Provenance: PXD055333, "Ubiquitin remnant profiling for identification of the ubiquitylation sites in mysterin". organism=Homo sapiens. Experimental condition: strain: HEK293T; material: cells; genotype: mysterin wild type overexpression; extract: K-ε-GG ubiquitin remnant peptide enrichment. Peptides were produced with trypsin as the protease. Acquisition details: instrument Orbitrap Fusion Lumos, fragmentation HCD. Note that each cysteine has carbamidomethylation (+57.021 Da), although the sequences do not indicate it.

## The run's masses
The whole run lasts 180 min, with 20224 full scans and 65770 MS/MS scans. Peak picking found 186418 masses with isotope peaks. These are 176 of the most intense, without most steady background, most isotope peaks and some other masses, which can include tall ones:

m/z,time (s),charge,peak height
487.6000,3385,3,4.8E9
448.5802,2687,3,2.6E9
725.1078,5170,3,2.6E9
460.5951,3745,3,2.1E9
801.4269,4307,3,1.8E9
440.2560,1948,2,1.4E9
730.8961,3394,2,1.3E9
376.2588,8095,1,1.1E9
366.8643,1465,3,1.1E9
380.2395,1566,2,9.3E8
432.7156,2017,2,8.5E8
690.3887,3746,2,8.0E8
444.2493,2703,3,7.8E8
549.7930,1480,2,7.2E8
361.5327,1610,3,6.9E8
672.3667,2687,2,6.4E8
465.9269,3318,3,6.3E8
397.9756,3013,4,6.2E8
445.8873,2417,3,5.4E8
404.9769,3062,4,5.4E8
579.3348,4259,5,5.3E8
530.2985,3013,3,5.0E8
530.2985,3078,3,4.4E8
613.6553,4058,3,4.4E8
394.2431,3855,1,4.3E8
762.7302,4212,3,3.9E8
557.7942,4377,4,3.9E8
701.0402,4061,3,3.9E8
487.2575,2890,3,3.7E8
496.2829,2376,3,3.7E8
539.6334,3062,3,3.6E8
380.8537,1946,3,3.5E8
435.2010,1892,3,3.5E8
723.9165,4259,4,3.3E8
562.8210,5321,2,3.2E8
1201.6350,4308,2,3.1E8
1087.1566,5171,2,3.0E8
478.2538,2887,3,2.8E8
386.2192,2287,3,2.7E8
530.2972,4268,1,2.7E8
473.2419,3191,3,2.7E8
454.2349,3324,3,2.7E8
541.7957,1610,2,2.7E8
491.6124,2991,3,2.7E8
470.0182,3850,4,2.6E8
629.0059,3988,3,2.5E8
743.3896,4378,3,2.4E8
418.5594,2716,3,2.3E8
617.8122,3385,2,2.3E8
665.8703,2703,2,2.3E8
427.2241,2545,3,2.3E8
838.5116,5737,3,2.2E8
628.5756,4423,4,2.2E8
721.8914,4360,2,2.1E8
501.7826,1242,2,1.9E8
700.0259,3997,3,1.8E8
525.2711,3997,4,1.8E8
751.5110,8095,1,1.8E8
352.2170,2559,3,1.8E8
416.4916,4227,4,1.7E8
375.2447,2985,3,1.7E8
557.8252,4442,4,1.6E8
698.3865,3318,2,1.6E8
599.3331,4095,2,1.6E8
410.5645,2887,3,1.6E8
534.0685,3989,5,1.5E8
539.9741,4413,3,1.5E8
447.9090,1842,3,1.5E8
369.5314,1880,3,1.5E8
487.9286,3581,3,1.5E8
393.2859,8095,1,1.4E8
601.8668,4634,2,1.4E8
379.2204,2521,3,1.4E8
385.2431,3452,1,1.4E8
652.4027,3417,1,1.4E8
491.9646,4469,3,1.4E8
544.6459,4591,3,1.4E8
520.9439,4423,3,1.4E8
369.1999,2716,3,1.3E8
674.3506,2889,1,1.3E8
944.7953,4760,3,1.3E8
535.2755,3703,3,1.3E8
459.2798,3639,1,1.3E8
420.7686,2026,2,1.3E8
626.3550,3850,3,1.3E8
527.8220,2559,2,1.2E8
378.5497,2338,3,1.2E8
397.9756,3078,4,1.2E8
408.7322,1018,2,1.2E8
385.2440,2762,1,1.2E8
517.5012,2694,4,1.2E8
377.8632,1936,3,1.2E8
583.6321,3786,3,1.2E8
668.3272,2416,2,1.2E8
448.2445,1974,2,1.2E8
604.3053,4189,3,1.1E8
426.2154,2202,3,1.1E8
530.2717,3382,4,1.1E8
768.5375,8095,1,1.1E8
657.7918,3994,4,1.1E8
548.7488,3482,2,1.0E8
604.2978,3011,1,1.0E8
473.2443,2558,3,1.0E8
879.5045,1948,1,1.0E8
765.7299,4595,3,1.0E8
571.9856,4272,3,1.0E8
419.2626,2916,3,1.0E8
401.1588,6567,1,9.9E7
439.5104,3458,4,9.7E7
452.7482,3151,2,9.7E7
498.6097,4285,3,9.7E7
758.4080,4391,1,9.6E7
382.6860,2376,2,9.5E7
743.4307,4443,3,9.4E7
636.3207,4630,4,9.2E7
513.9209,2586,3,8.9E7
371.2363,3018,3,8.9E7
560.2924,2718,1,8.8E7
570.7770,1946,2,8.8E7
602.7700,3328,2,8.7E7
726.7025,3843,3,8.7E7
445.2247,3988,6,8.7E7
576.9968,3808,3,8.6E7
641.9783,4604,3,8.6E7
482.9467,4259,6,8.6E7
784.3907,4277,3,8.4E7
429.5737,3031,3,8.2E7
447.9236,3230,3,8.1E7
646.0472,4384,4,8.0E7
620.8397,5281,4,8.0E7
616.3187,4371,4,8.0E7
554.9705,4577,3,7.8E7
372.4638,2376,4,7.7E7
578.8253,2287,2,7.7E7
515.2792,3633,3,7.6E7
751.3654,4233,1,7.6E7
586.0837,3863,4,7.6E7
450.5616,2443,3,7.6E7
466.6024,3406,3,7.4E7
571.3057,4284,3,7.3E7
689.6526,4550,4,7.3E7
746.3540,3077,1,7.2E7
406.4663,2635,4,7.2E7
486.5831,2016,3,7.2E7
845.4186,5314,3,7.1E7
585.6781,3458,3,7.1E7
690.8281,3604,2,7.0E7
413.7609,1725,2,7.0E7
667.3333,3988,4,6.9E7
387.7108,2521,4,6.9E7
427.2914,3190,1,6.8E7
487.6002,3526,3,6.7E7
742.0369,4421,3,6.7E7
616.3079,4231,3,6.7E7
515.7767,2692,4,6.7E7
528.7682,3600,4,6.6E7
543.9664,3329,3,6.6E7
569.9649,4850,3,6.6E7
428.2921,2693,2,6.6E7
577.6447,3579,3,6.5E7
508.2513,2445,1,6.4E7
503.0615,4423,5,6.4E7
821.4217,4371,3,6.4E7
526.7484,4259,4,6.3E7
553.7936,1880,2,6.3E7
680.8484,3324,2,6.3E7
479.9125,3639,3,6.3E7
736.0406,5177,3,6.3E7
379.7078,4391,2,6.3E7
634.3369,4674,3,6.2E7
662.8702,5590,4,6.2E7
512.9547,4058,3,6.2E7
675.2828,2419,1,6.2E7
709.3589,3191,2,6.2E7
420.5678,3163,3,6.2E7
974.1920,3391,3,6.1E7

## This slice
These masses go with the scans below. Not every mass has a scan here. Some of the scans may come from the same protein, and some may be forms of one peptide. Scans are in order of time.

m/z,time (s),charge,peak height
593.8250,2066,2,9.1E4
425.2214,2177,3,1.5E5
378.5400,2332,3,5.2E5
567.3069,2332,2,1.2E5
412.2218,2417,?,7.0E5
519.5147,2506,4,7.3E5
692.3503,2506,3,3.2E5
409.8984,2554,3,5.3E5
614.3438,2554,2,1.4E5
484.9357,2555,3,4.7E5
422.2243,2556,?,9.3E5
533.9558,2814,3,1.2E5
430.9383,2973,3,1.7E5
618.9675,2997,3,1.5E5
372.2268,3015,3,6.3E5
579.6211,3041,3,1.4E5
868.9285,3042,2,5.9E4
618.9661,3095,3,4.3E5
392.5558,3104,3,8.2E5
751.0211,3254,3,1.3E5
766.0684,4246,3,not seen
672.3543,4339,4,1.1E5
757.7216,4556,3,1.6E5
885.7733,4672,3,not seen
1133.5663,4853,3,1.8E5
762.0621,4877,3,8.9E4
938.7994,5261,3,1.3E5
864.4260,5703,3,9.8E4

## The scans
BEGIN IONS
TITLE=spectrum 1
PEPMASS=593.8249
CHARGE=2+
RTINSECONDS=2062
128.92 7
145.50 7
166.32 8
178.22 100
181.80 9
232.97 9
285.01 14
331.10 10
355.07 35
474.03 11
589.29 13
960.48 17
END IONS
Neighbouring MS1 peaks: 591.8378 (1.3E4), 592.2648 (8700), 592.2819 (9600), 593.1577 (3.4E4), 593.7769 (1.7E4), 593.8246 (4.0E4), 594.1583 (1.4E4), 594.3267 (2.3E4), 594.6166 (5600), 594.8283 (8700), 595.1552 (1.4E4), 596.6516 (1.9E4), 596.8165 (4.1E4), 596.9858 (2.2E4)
Candidate sequences:
#1 LLK[GG]EAGEANK (tentative)
Protein: Nucleoprotein TPR (TPR, P12270), if the peptide is right
Labelled peaks:
* 960.48 = y8
* 589.29 = y6

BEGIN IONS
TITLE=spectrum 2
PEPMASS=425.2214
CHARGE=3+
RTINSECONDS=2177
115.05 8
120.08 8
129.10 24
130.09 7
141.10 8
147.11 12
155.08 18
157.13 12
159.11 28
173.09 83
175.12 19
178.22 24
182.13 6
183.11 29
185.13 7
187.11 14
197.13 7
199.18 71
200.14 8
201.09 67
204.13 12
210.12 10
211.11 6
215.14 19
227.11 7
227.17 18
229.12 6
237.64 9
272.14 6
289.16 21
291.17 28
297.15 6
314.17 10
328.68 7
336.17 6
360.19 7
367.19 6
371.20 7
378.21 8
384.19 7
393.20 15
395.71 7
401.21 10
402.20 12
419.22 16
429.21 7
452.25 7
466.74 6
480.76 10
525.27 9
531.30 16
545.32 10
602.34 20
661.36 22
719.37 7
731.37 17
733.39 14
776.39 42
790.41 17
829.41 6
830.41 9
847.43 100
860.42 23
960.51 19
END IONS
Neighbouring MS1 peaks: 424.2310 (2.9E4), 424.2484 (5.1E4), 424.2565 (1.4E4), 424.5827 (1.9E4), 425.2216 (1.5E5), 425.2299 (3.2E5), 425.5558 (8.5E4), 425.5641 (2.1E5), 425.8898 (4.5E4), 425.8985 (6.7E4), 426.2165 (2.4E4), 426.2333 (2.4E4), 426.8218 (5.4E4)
Candidate sequences:
#1 QVSVEEAK[GG]NR (firm)
Protein: Ras-related protein Ral-A (RALA, P11233)
Labelled peaks:
* 860.42 = y6
* 289.16 = y2
* 602.34 = y4
* 175.12 = y1
* 731.37 = y5
* 531.30 = y3
* 210.12 = b2-H2O
* 525.27 = b5-H2O
* 200.14 = a2
* 211.11 = b2-NH3
* 297.15 = b3-H2O
* 272.14 = y2-NH3

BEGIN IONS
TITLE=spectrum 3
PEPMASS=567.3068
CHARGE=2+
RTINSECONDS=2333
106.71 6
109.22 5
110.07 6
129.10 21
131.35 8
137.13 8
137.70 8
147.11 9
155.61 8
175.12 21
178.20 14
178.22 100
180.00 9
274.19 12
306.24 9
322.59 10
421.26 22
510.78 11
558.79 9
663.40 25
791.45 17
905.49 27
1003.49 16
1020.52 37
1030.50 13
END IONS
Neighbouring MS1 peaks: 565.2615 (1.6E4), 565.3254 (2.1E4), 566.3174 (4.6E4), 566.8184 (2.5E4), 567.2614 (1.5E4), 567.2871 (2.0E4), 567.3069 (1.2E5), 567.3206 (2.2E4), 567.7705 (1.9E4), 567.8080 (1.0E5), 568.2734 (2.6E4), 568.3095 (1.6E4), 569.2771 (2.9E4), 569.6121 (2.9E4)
Candidate sequences:
#1 IDNQK[GG]FVR (firm)
Protein: RNA ligase 1 (RLIG1, Q8N999)
Labelled peaks:
* 1020.52 = y7
* 663.40 = y4
* 421.26 = y3
* 175.12 = y1
* 791.45 = y5
* 274.19 = y2

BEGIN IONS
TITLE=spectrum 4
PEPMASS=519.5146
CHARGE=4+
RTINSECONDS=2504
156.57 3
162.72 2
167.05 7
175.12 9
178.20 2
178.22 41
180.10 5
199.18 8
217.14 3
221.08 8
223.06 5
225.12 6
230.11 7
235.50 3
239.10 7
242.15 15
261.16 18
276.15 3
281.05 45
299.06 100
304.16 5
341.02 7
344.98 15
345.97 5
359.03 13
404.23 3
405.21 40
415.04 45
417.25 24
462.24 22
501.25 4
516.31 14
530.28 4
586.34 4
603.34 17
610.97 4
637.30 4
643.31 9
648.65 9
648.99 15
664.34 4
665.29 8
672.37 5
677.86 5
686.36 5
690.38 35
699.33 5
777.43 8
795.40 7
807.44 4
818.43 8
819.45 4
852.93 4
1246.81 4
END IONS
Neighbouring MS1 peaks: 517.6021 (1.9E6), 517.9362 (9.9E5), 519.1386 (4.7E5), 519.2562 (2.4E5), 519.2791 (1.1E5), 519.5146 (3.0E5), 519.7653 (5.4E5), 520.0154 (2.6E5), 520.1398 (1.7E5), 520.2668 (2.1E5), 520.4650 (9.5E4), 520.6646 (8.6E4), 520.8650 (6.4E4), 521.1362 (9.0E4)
Candidate sequences:
#1 LQEDTDKANK[GG]QSSVLER (tentative)
#2 LQEDTDK[GG]ANKQSSVLER (speculative)
The doubt is over which residue is modified.
Protein: Nucleoprotein TPR (TPR, P12270)
Labelled peaks for the leading candidate:
* 690.38 = y6
* 417.25 = y3
* 603.34 = y5
* 242.15 = b2
* 516.31 = y4
* 175.12 = y1
* 818.43 = y7
* 225.12 = b2-NH3
* 304.16 = y2
* 672.37 = y6-H2O
* 852.93 = y14++

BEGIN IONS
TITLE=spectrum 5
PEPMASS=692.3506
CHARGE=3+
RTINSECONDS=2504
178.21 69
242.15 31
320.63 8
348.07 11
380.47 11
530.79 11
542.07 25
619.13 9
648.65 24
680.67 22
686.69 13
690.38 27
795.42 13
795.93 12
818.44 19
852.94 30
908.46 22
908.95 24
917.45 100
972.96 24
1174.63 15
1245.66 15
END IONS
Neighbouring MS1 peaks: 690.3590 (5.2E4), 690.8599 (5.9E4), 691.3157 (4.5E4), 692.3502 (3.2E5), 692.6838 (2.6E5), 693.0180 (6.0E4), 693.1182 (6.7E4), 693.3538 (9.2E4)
Candidate sequences:
#1 LQEDTDKANK[GG]QSSVLER (good)
Protein: Nucleoprotein TPR (TPR, P12270)
Labelled peaks:
* 917.45 = y15++
* 242.15 = b2
* 852.94 = y14++
* 690.38 = y6
* 972.96 = y16-NH3++
* 908.95 = y15-NH3++
* 908.46 = y15-H2O++
* 818.44 = y7
* 1245.66 = y10
* 1174.63 = y9
* 686.69 = parent-NH3+++
* 795.42 = y13++
* 530.79 = y8++

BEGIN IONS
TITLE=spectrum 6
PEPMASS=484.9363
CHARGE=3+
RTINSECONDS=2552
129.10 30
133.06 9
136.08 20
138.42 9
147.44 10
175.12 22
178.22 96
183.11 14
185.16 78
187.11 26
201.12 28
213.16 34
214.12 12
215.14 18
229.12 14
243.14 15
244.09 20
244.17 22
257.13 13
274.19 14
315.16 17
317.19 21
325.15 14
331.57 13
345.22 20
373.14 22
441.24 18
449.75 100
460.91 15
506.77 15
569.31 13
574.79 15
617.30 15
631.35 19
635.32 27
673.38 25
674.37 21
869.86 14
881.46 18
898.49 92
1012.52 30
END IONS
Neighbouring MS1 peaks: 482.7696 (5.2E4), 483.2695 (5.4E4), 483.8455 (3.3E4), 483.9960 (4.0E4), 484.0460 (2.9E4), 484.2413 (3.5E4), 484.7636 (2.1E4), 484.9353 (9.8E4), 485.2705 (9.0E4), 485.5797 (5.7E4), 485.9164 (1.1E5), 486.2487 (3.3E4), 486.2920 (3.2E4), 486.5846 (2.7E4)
Candidate sequences:
#1 VLEVNPQNK[GG]AAR (firm)
Protein: Peptidyl-prolyl cis-trans isomerase FKBP5 (FKBP5, Q13451)
Labelled peaks:
* 449.75 = y7++
* 898.49 = y7
* 185.16 = a2
* 213.16 = b2
* 1012.52 = y8
* 201.12 = int EV-CO
* 673.38 = y5
* 175.12 = y1
* 317.19 = y3
* 215.14 = int LE-CO
* 881.46 = y7-NH3
* 243.14 = int LE
* 506.77 = y8++
* 229.12 = int EV
* 214.12 = int VN

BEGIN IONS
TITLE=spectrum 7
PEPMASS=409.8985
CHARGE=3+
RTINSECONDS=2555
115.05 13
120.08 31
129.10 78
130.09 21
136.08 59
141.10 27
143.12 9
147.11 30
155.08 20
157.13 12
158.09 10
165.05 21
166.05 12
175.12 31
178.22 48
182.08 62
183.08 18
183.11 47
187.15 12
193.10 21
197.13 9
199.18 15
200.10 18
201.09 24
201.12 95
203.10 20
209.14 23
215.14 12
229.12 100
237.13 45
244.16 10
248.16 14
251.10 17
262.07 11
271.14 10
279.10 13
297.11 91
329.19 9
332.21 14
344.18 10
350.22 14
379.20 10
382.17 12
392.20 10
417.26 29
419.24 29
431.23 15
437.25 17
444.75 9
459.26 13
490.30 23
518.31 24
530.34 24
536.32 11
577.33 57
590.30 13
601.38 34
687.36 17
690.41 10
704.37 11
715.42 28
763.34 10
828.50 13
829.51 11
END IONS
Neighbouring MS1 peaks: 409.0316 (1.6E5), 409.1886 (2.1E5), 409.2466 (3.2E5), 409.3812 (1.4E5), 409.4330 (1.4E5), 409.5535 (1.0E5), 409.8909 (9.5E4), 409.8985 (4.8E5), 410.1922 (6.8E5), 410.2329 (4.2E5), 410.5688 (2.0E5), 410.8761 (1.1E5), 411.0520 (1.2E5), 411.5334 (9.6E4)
Candidate sequences:
#1 AQAELNALK[GG]R (good)
Protein: Tumor susceptibility gene 101 protein (TSG101, Q99816)
Labelled peaks:
* 601.38 = y4
* 175.12 = y1
* 417.26 = y2
* 715.42 = y5
* 530.34 = y3
* 200.10 = b2
* 183.08 = b2-NH3
* 828.50 = y6
* 382.17 = b4-H2O
* 271.14 = b3
* 158.09 = y1-NH3

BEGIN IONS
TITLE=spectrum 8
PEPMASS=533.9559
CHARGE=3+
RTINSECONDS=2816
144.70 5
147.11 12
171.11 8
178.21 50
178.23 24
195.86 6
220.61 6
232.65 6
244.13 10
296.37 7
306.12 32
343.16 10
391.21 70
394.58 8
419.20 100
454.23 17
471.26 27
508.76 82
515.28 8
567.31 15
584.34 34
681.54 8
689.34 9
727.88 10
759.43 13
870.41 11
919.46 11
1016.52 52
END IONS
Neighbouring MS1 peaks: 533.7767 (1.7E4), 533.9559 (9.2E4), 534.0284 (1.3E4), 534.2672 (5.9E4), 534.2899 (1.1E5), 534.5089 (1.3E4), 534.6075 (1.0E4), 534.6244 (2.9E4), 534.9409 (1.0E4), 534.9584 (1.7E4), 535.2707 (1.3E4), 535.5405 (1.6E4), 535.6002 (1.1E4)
Candidate sequences:
#1 KDNLIPCK[GG]EAGLK (good)
Protein: 55 kDa erythrocyte membrane protein (MPP1, Q00013)
Labelled peaks:
* 508.76 = y8++
* 1016.52 = y8
* 584.34 = b5
* 471.26 = b4
* 454.23 = b4-NH3
* 567.31 = b5-NH3
* 759.43 = y6
* 147.11 = y1
* 919.46 = y7
* 244.13 = b2
* 727.88 = y12-NH3++
* 343.16 = int DNL
* 171.11 = int GL

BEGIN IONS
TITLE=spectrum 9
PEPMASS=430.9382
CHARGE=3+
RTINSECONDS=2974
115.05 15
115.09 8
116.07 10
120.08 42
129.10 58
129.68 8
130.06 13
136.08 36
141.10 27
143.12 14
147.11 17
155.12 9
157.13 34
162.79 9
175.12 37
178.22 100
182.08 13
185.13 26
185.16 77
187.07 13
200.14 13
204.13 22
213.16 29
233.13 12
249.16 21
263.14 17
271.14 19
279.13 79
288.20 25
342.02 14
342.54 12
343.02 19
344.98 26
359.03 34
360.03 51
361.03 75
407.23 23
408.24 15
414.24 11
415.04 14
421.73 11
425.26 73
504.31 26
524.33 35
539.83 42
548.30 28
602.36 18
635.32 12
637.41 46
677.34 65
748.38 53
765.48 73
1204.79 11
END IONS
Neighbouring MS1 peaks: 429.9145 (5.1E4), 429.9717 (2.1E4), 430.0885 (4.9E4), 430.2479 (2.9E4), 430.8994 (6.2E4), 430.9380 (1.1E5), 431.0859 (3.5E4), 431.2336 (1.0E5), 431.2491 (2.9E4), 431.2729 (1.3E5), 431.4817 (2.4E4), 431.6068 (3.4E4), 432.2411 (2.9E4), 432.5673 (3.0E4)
Candidate sequences:
#1 VLAK[GG]QLVHLR (firm)
Protein: Charged multivesicular body protein 2b (CHMP2B, Q9UQN3)
Labelled peaks:
* 185.16 = a2
* 425.26 = y3
* 765.48 = y6
* 637.41 = y5
* 539.83 = y8++
* 175.12 = y1
* 524.33 = y4
* 213.16 = b2
* 504.31 = y7++
* 288.20 = y2
* 408.24 = y3-NH3

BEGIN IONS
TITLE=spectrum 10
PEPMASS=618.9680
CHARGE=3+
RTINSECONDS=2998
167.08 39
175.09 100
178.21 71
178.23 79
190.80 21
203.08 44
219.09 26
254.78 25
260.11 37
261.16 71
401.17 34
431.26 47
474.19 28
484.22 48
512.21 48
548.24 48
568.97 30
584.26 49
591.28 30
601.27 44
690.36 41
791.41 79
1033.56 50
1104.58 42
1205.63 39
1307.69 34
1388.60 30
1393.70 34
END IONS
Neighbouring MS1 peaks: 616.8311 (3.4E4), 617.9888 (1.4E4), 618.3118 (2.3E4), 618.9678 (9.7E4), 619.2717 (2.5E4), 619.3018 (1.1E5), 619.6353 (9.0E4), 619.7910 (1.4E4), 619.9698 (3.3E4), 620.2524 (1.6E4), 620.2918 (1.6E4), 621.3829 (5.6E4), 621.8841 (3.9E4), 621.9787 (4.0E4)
Candidate sequences:
#1 MAGAMSTTAK[GG]TMQAVNK (firm)
Protein: Charged multivesicular body protein 2b (CHMP2B, Q9UQN3)
Labelled peaks:
* 175.09 = a2
* 791.41 = y7
* 261.16 = y2
* 1033.56 = y8
* 431.26 = y4
* 203.08 = b2
* 1104.58 = y9
* 690.36 = y6
* 1205.63 = y10
* 260.11 = b3
* 1393.70 = y12

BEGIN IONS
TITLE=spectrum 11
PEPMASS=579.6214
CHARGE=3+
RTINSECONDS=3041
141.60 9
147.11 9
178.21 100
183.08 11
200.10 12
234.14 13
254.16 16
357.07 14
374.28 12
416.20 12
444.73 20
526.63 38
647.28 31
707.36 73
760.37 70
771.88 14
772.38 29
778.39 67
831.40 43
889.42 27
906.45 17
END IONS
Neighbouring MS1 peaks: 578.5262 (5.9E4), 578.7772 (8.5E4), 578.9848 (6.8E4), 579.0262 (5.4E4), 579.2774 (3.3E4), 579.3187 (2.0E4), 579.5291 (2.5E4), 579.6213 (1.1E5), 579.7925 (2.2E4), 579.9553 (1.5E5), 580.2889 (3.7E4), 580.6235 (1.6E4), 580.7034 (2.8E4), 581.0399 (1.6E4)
Candidate sequences:
#1 SK[GG]AMDLAQAGSTVESK (good)
Protein: RRP12-like protein (RRP12, Q5JTH9)
Labelled peaks:
* 707.36 = y7
* 760.37 = b6
* 778.39 = y8
* 831.40 = b7
* 647.28 = b5
* 889.42 = y9-NH3
* 444.73 = y9-H2O++
* 906.45 = y9
* 234.14 = y2
* 416.20 = b7++
* 200.10 = int AQ
* 147.11 = y1

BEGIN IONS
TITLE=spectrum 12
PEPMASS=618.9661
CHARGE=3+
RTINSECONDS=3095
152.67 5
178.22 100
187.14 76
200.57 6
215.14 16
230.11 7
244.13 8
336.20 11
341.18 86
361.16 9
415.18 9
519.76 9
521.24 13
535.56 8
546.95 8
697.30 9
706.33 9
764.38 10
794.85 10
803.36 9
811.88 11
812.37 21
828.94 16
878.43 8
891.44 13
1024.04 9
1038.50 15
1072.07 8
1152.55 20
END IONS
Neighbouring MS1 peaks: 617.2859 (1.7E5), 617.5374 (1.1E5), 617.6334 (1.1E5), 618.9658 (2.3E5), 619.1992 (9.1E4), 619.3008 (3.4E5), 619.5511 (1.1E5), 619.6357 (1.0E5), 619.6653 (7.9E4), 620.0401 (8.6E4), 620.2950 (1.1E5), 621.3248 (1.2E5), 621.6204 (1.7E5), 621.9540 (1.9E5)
Candidate sequences:
#1 TLQTMQNFQK[GG]ENMK (good)
Protein: Charged multivesicular body protein 2b (CHMP2B, Q9UQN3)
Labelled peaks:
* 187.14 = a2
* 812.37 = y12-NH3++
* 1152.55 = y8
* 215.14 = b2
* 1038.50 = y7
* 891.44 = y6
* 521.24 = y4
* 811.88 = y12-H2O++
* 519.76 = y7++
* 706.33 = y10++
* 361.16 = int QTM

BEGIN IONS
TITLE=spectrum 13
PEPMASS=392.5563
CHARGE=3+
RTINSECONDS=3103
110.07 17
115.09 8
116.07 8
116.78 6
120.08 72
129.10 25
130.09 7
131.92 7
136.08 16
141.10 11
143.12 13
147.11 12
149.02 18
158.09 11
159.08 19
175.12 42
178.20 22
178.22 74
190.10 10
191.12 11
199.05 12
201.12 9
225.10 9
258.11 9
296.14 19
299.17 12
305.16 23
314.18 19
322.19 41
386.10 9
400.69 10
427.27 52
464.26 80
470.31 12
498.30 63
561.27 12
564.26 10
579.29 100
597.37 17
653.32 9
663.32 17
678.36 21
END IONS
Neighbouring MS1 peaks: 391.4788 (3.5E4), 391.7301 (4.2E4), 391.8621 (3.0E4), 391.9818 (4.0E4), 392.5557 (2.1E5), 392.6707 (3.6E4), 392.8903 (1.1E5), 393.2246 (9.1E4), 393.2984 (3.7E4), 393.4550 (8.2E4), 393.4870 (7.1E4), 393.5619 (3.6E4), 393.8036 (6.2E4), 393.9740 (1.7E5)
Candidate sequences:
#1 K[GG]ALAVDAAFR (firm)
Protein: SAC3 domain-containing protein 1 (SAC3D1, A6NKF1)
Labelled peaks:
* 579.29 = y5
* 464.26 = y4
* 120.08 = imm. F
* 498.30 = b4
* 427.27 = b3
* 175.12 = y1
* 322.19 = y2
* 305.16 = y2-NH3
* 678.36 = y6
* 314.18 = b2
* 597.37 = b5
* 561.27 = y5-H2O
* 470.31 = a4
* 158.09 = y1-NH3
* 258.11 = int DAA

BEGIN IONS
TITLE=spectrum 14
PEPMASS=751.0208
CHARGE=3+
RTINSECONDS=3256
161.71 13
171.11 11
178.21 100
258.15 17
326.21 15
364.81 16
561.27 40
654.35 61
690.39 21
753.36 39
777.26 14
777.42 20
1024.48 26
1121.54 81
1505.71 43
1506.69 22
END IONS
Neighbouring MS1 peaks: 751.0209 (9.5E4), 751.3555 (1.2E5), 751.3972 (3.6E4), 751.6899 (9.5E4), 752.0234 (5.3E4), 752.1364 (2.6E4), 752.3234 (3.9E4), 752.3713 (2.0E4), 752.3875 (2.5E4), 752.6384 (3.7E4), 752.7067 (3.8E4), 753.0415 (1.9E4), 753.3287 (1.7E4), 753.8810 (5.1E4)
Candidate sequences:
#1 VASMAQSAPSEAPSCSPFGK[GG]K (good)
Protein: 55 kDa erythrocyte membrane protein (MPP1, Q00013)
Labelled peaks:
* 1121.54 = y9
* 1505.71 = y13
* 561.27 = y9++
* 753.36 = y13++
* 1024.48 = y8
* 690.39 = y5
* 777.42 = y6
* 258.15 = b3
* 171.11 = b2

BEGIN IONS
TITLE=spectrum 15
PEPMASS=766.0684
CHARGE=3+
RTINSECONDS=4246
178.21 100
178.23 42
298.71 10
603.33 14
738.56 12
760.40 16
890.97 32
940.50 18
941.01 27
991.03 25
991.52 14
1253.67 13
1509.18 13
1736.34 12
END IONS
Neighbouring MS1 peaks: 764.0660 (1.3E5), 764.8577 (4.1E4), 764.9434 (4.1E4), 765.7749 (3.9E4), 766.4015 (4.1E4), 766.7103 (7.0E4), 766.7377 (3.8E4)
Candidate sequences:
#1 SDLTVDAVK[GG]LHNELQSGSLR (tentative)
Protein: RRP12-like protein (RRP12, Q5JTH9), if the peptide is right
Labelled peaks:
* 890.97 = y15++
* 941.01 = y16++ iso1
* 991.03 = y17++
* 940.50 = y16++
* 760.40 = parent-NH3+++
* 1253.67 = y11

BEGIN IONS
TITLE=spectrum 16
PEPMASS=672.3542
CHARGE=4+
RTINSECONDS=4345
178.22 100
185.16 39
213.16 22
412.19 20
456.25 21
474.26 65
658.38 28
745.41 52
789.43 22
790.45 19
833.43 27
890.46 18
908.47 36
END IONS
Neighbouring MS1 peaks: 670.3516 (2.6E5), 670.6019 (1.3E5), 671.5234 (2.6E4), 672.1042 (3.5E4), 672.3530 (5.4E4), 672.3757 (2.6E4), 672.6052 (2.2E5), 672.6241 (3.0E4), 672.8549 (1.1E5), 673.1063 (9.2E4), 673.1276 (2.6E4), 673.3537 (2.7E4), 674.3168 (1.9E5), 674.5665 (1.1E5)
Candidate sequences:
#1 VLATETVSHK[GG]ALDADIYSAIPTEK (good)
Protein: RNA ligase 1 (RLIG1, Q8N999)
Labelled peaks:
* 474.26 = y4
* 745.41 = y7
* 185.16 = a2
* 908.47 = y8
* 658.38 = y6
* 833.43 = b15++
* 213.16 = b2
* 456.25 = y4-H2O
* 890.46 = y8-H2O

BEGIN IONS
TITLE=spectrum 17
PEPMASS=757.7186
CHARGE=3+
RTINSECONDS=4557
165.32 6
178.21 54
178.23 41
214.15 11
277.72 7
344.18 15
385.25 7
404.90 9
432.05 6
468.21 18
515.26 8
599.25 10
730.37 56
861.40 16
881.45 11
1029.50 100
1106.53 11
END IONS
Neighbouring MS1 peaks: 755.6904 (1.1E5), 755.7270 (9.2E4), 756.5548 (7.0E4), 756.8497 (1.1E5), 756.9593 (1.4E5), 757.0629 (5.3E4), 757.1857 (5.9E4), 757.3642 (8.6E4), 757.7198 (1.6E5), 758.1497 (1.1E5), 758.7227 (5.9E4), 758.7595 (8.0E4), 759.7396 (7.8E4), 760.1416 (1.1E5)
Candidate sequences:
#1 QIQDMLGLTK[GG]PAMPMQQAR (tentative)
Protein: Protein transport protein Sec23B (SEC23B, Q15437), if the peptide is right
Labelled peaks:
* 1029.50 = y9
* 730.37 = y6
* 468.21 = b4-NH3
* 861.40 = y7
* 214.15 = a2
* 881.45 = b8-H2O
* 599.25 = b5-NH3
* 515.26 = y9++

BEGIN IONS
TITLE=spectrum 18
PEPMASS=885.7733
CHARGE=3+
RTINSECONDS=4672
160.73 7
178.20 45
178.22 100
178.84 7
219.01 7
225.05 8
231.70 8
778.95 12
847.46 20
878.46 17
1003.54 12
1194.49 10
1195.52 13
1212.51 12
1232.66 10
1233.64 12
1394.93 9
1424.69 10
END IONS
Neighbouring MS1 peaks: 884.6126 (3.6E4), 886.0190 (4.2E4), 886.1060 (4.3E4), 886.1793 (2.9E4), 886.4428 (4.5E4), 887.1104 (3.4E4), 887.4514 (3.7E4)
Candidate sequences:
#1 SQYAHYFDLSLVNNGVDETLK[GG]K (tentative)
#2 SQYAHYFDLSLVNNGVDETLKK[GG] (speculative)
The doubt is over which residue is modified.
Protein: 55 kDa erythrocyte membrane protein (MPP1, Q00013), if the peptide is right
Labelled peaks for the leading candidate:
* 847.46 = y6
* 1195.52 = b10-NH3
* 1212.51 = b10
* 1003.54 = y8
* 1424.69 = b12

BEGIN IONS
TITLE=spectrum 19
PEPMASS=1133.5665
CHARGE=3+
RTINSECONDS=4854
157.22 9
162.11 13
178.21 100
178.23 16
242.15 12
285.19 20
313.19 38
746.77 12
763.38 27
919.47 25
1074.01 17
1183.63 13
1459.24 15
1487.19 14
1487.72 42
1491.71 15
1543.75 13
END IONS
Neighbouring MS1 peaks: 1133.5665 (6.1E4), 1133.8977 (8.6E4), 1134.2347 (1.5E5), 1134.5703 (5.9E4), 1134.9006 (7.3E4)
Candidate sequences:
#1 IAGAIGPCVSLNVK[GG]GPCVSENELGVGGTSQWK (tentative)
Protein: Protein transport protein Sec23B (SEC23B, Q15437), if the peptide is right
Labelled peaks:
* 313.19 = b4
* 763.38 = y7
* 919.47 = y9
* 285.19 = a4
* 1074.01 = y19++
* 1491.71 = y14
* 1487.19 = y27++
* 1543.75 = y28++
* 242.15 = b3

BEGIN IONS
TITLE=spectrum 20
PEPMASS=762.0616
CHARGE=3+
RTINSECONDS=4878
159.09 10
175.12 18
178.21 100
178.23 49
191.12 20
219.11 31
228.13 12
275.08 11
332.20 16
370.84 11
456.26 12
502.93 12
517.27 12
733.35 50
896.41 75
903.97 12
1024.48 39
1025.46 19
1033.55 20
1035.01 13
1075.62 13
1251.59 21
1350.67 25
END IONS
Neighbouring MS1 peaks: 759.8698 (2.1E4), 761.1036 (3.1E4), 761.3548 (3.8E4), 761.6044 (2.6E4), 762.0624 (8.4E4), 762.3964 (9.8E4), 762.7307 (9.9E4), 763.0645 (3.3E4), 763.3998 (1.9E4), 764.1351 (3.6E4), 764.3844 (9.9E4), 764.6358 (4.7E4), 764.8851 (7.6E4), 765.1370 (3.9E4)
Candidate sequences:
#1 AFLFNK[GG]VVNLQYSEVQDR (firm)
Protein: Protein yippee-like 5 (YPEL5, P62699)
Labelled peaks:
* 896.41 = y7
* 733.35 = y6
* 1024.48 = y8
* 219.11 = b2
* 1350.67 = y11
* 1251.59 = y10
* 191.12 = a2
* 1033.55 = y16++
* 175.12 = y1
* 332.20 = b3
* 456.26 = int NK[GG]V
* 517.27 = y4
* 228.13 = int NL

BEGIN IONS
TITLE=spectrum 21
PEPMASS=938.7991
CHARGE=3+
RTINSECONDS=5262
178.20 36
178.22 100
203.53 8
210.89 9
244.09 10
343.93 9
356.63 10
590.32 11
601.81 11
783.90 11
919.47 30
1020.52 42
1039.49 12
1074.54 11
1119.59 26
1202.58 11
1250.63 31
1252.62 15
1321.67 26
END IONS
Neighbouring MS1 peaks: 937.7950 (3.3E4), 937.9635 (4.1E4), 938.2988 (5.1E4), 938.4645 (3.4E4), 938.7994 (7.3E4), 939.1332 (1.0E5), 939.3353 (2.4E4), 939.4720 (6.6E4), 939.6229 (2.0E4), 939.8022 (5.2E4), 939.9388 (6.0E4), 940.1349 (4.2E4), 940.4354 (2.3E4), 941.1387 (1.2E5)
Candidate sequences:
#1 LK[GG]TSTSNVEQYQAMVTSLEESLNK (good)
Protein: Nucleoprotein TPR (TPR, P12270)
Labelled peaks:
* 1020.52 = y9
* 1250.63 = y11
* 919.47 = y8
* 1321.67 = y12
* 1119.59 = y10
* 1074.54 = b9
* 590.32 = y5
* 601.81 = b10++

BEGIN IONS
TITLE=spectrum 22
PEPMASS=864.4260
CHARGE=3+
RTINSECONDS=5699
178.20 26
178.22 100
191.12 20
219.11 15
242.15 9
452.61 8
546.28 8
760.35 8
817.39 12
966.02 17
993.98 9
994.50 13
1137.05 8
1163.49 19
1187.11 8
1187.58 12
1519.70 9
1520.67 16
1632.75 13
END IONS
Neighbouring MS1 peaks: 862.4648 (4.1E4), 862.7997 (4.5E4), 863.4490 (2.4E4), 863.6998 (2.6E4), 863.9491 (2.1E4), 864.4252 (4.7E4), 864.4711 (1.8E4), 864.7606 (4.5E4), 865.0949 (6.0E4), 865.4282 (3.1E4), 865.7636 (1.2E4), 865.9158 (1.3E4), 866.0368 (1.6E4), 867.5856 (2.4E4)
Candidate sequences:
#1 FATGDIIQIINK[GG]DDSNWWQGR (good)
Protein: 55 kDa erythrocyte membrane protein (MPP1, Q00013)
Labelled peaks:
* 191.12 = a2
* 1163.49 = y9
* 219.11 = b2
* 1632.75 = y12
* 546.28 = y4

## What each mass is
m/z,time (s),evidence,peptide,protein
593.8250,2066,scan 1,LLK[GG]EAGEANK (uncertain),"TPR, if the peptide is right"
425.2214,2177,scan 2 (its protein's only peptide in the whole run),QVSVEEAK[GG]NR,RALA (rests on one peptide)
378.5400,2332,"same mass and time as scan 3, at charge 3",IDNQK[GG]FVR,RLIG1
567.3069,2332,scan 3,IDNQK[GG]FVR,RLIG1
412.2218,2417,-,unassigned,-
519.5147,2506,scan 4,LQEDTDKANK[GG]QSSVLER (site uncertain),TPR
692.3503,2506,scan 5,LQEDTDKANK[GG]QSSVLER,TPR
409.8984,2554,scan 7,AQAELNALK[GG]R,TSG101
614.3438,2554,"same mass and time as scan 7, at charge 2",AQAELNALK[GG]R,TSG101
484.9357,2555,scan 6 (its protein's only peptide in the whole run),VLEVNPQNK[GG]AAR,FKBP5 (rests on one peptide)
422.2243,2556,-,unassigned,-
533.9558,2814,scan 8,KDNLIPCK[GG]EAGLK,MPP1
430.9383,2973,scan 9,VLAK[GG]QLVHLR,CHMP2B
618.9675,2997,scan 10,MAGAMSTTAK[GG]TMQAVNK,CHMP2B
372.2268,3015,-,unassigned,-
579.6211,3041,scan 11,SK[GG]AMDLAQAGSTVESK,RRP12
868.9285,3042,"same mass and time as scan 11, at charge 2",SK[GG]AMDLAQAGSTVESK,RRP12
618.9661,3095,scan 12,TLQTMQNFQK[GG]ENMK,CHMP2B
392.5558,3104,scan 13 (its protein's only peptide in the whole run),K[GG]ALAVDAAFR,SAC3D1 (rests on one peptide)
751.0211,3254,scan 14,VASMAQSAPSEAPSCSPFGK[GG]K,MPP1
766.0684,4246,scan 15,SDLTVDAVK[GG]LHNELQSGSLR (uncertain),"RRP12, if the peptide is right"
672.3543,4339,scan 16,VLATETVSHK[GG]ALDADIYSAIPTEK,RLIG1
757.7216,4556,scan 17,QIQDMLGLTK[GG]PAMPMQQAR (uncertain),"SEC23B, if the peptide is right"
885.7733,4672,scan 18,SQYAHYFDLSLVNNGVDETLK[GG]K (uncertain),"MPP1, if the peptide is right"
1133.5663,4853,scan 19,IAGAIGPCVSLNVK[GG]GPCVSENELGVGGTSQWK (uncertain),"SEC23B, if the peptide is right"
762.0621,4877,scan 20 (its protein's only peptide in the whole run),AFLFNK[GG]VVNLQYSEVQDR,YPEL5 (rests on one peptide)
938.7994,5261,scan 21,LK[GG]TSTSNVEQYQAMVTSLEESLNK,TPR
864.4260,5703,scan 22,FATGDIIQIINK[GG]DDSNWWQGR,MPP1

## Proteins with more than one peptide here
- Scans 3 and 16: 2 peptides of RNA ligase 1 (RLIG1, Q8N999). These scans cover residues 34-57 and 310-317 of its 325 residues.
- Scans 4, 5 and 21: 2 peptides of Nucleoprotein TPR (TPR, P12270). These scans cover residues 468-484 and 955-978 of its 2363 residues. Scan 1 may belong here too.
- Scans 8, 14 and 22: 3 peptides of 55 kDa erythrocyte membrane protein (MPP1, Q00013). These scans cover residues 173-206 and 228-248 of its 466 residues. Scan 18 may belong here too.
- Scans 9, 10 and 12: 3 peptides of Charged multivesicular body protein 2b (CHMP2B, Q9UQN3). These scans cover residues 60-69, 98-114 and 121-134 of its 213 residues.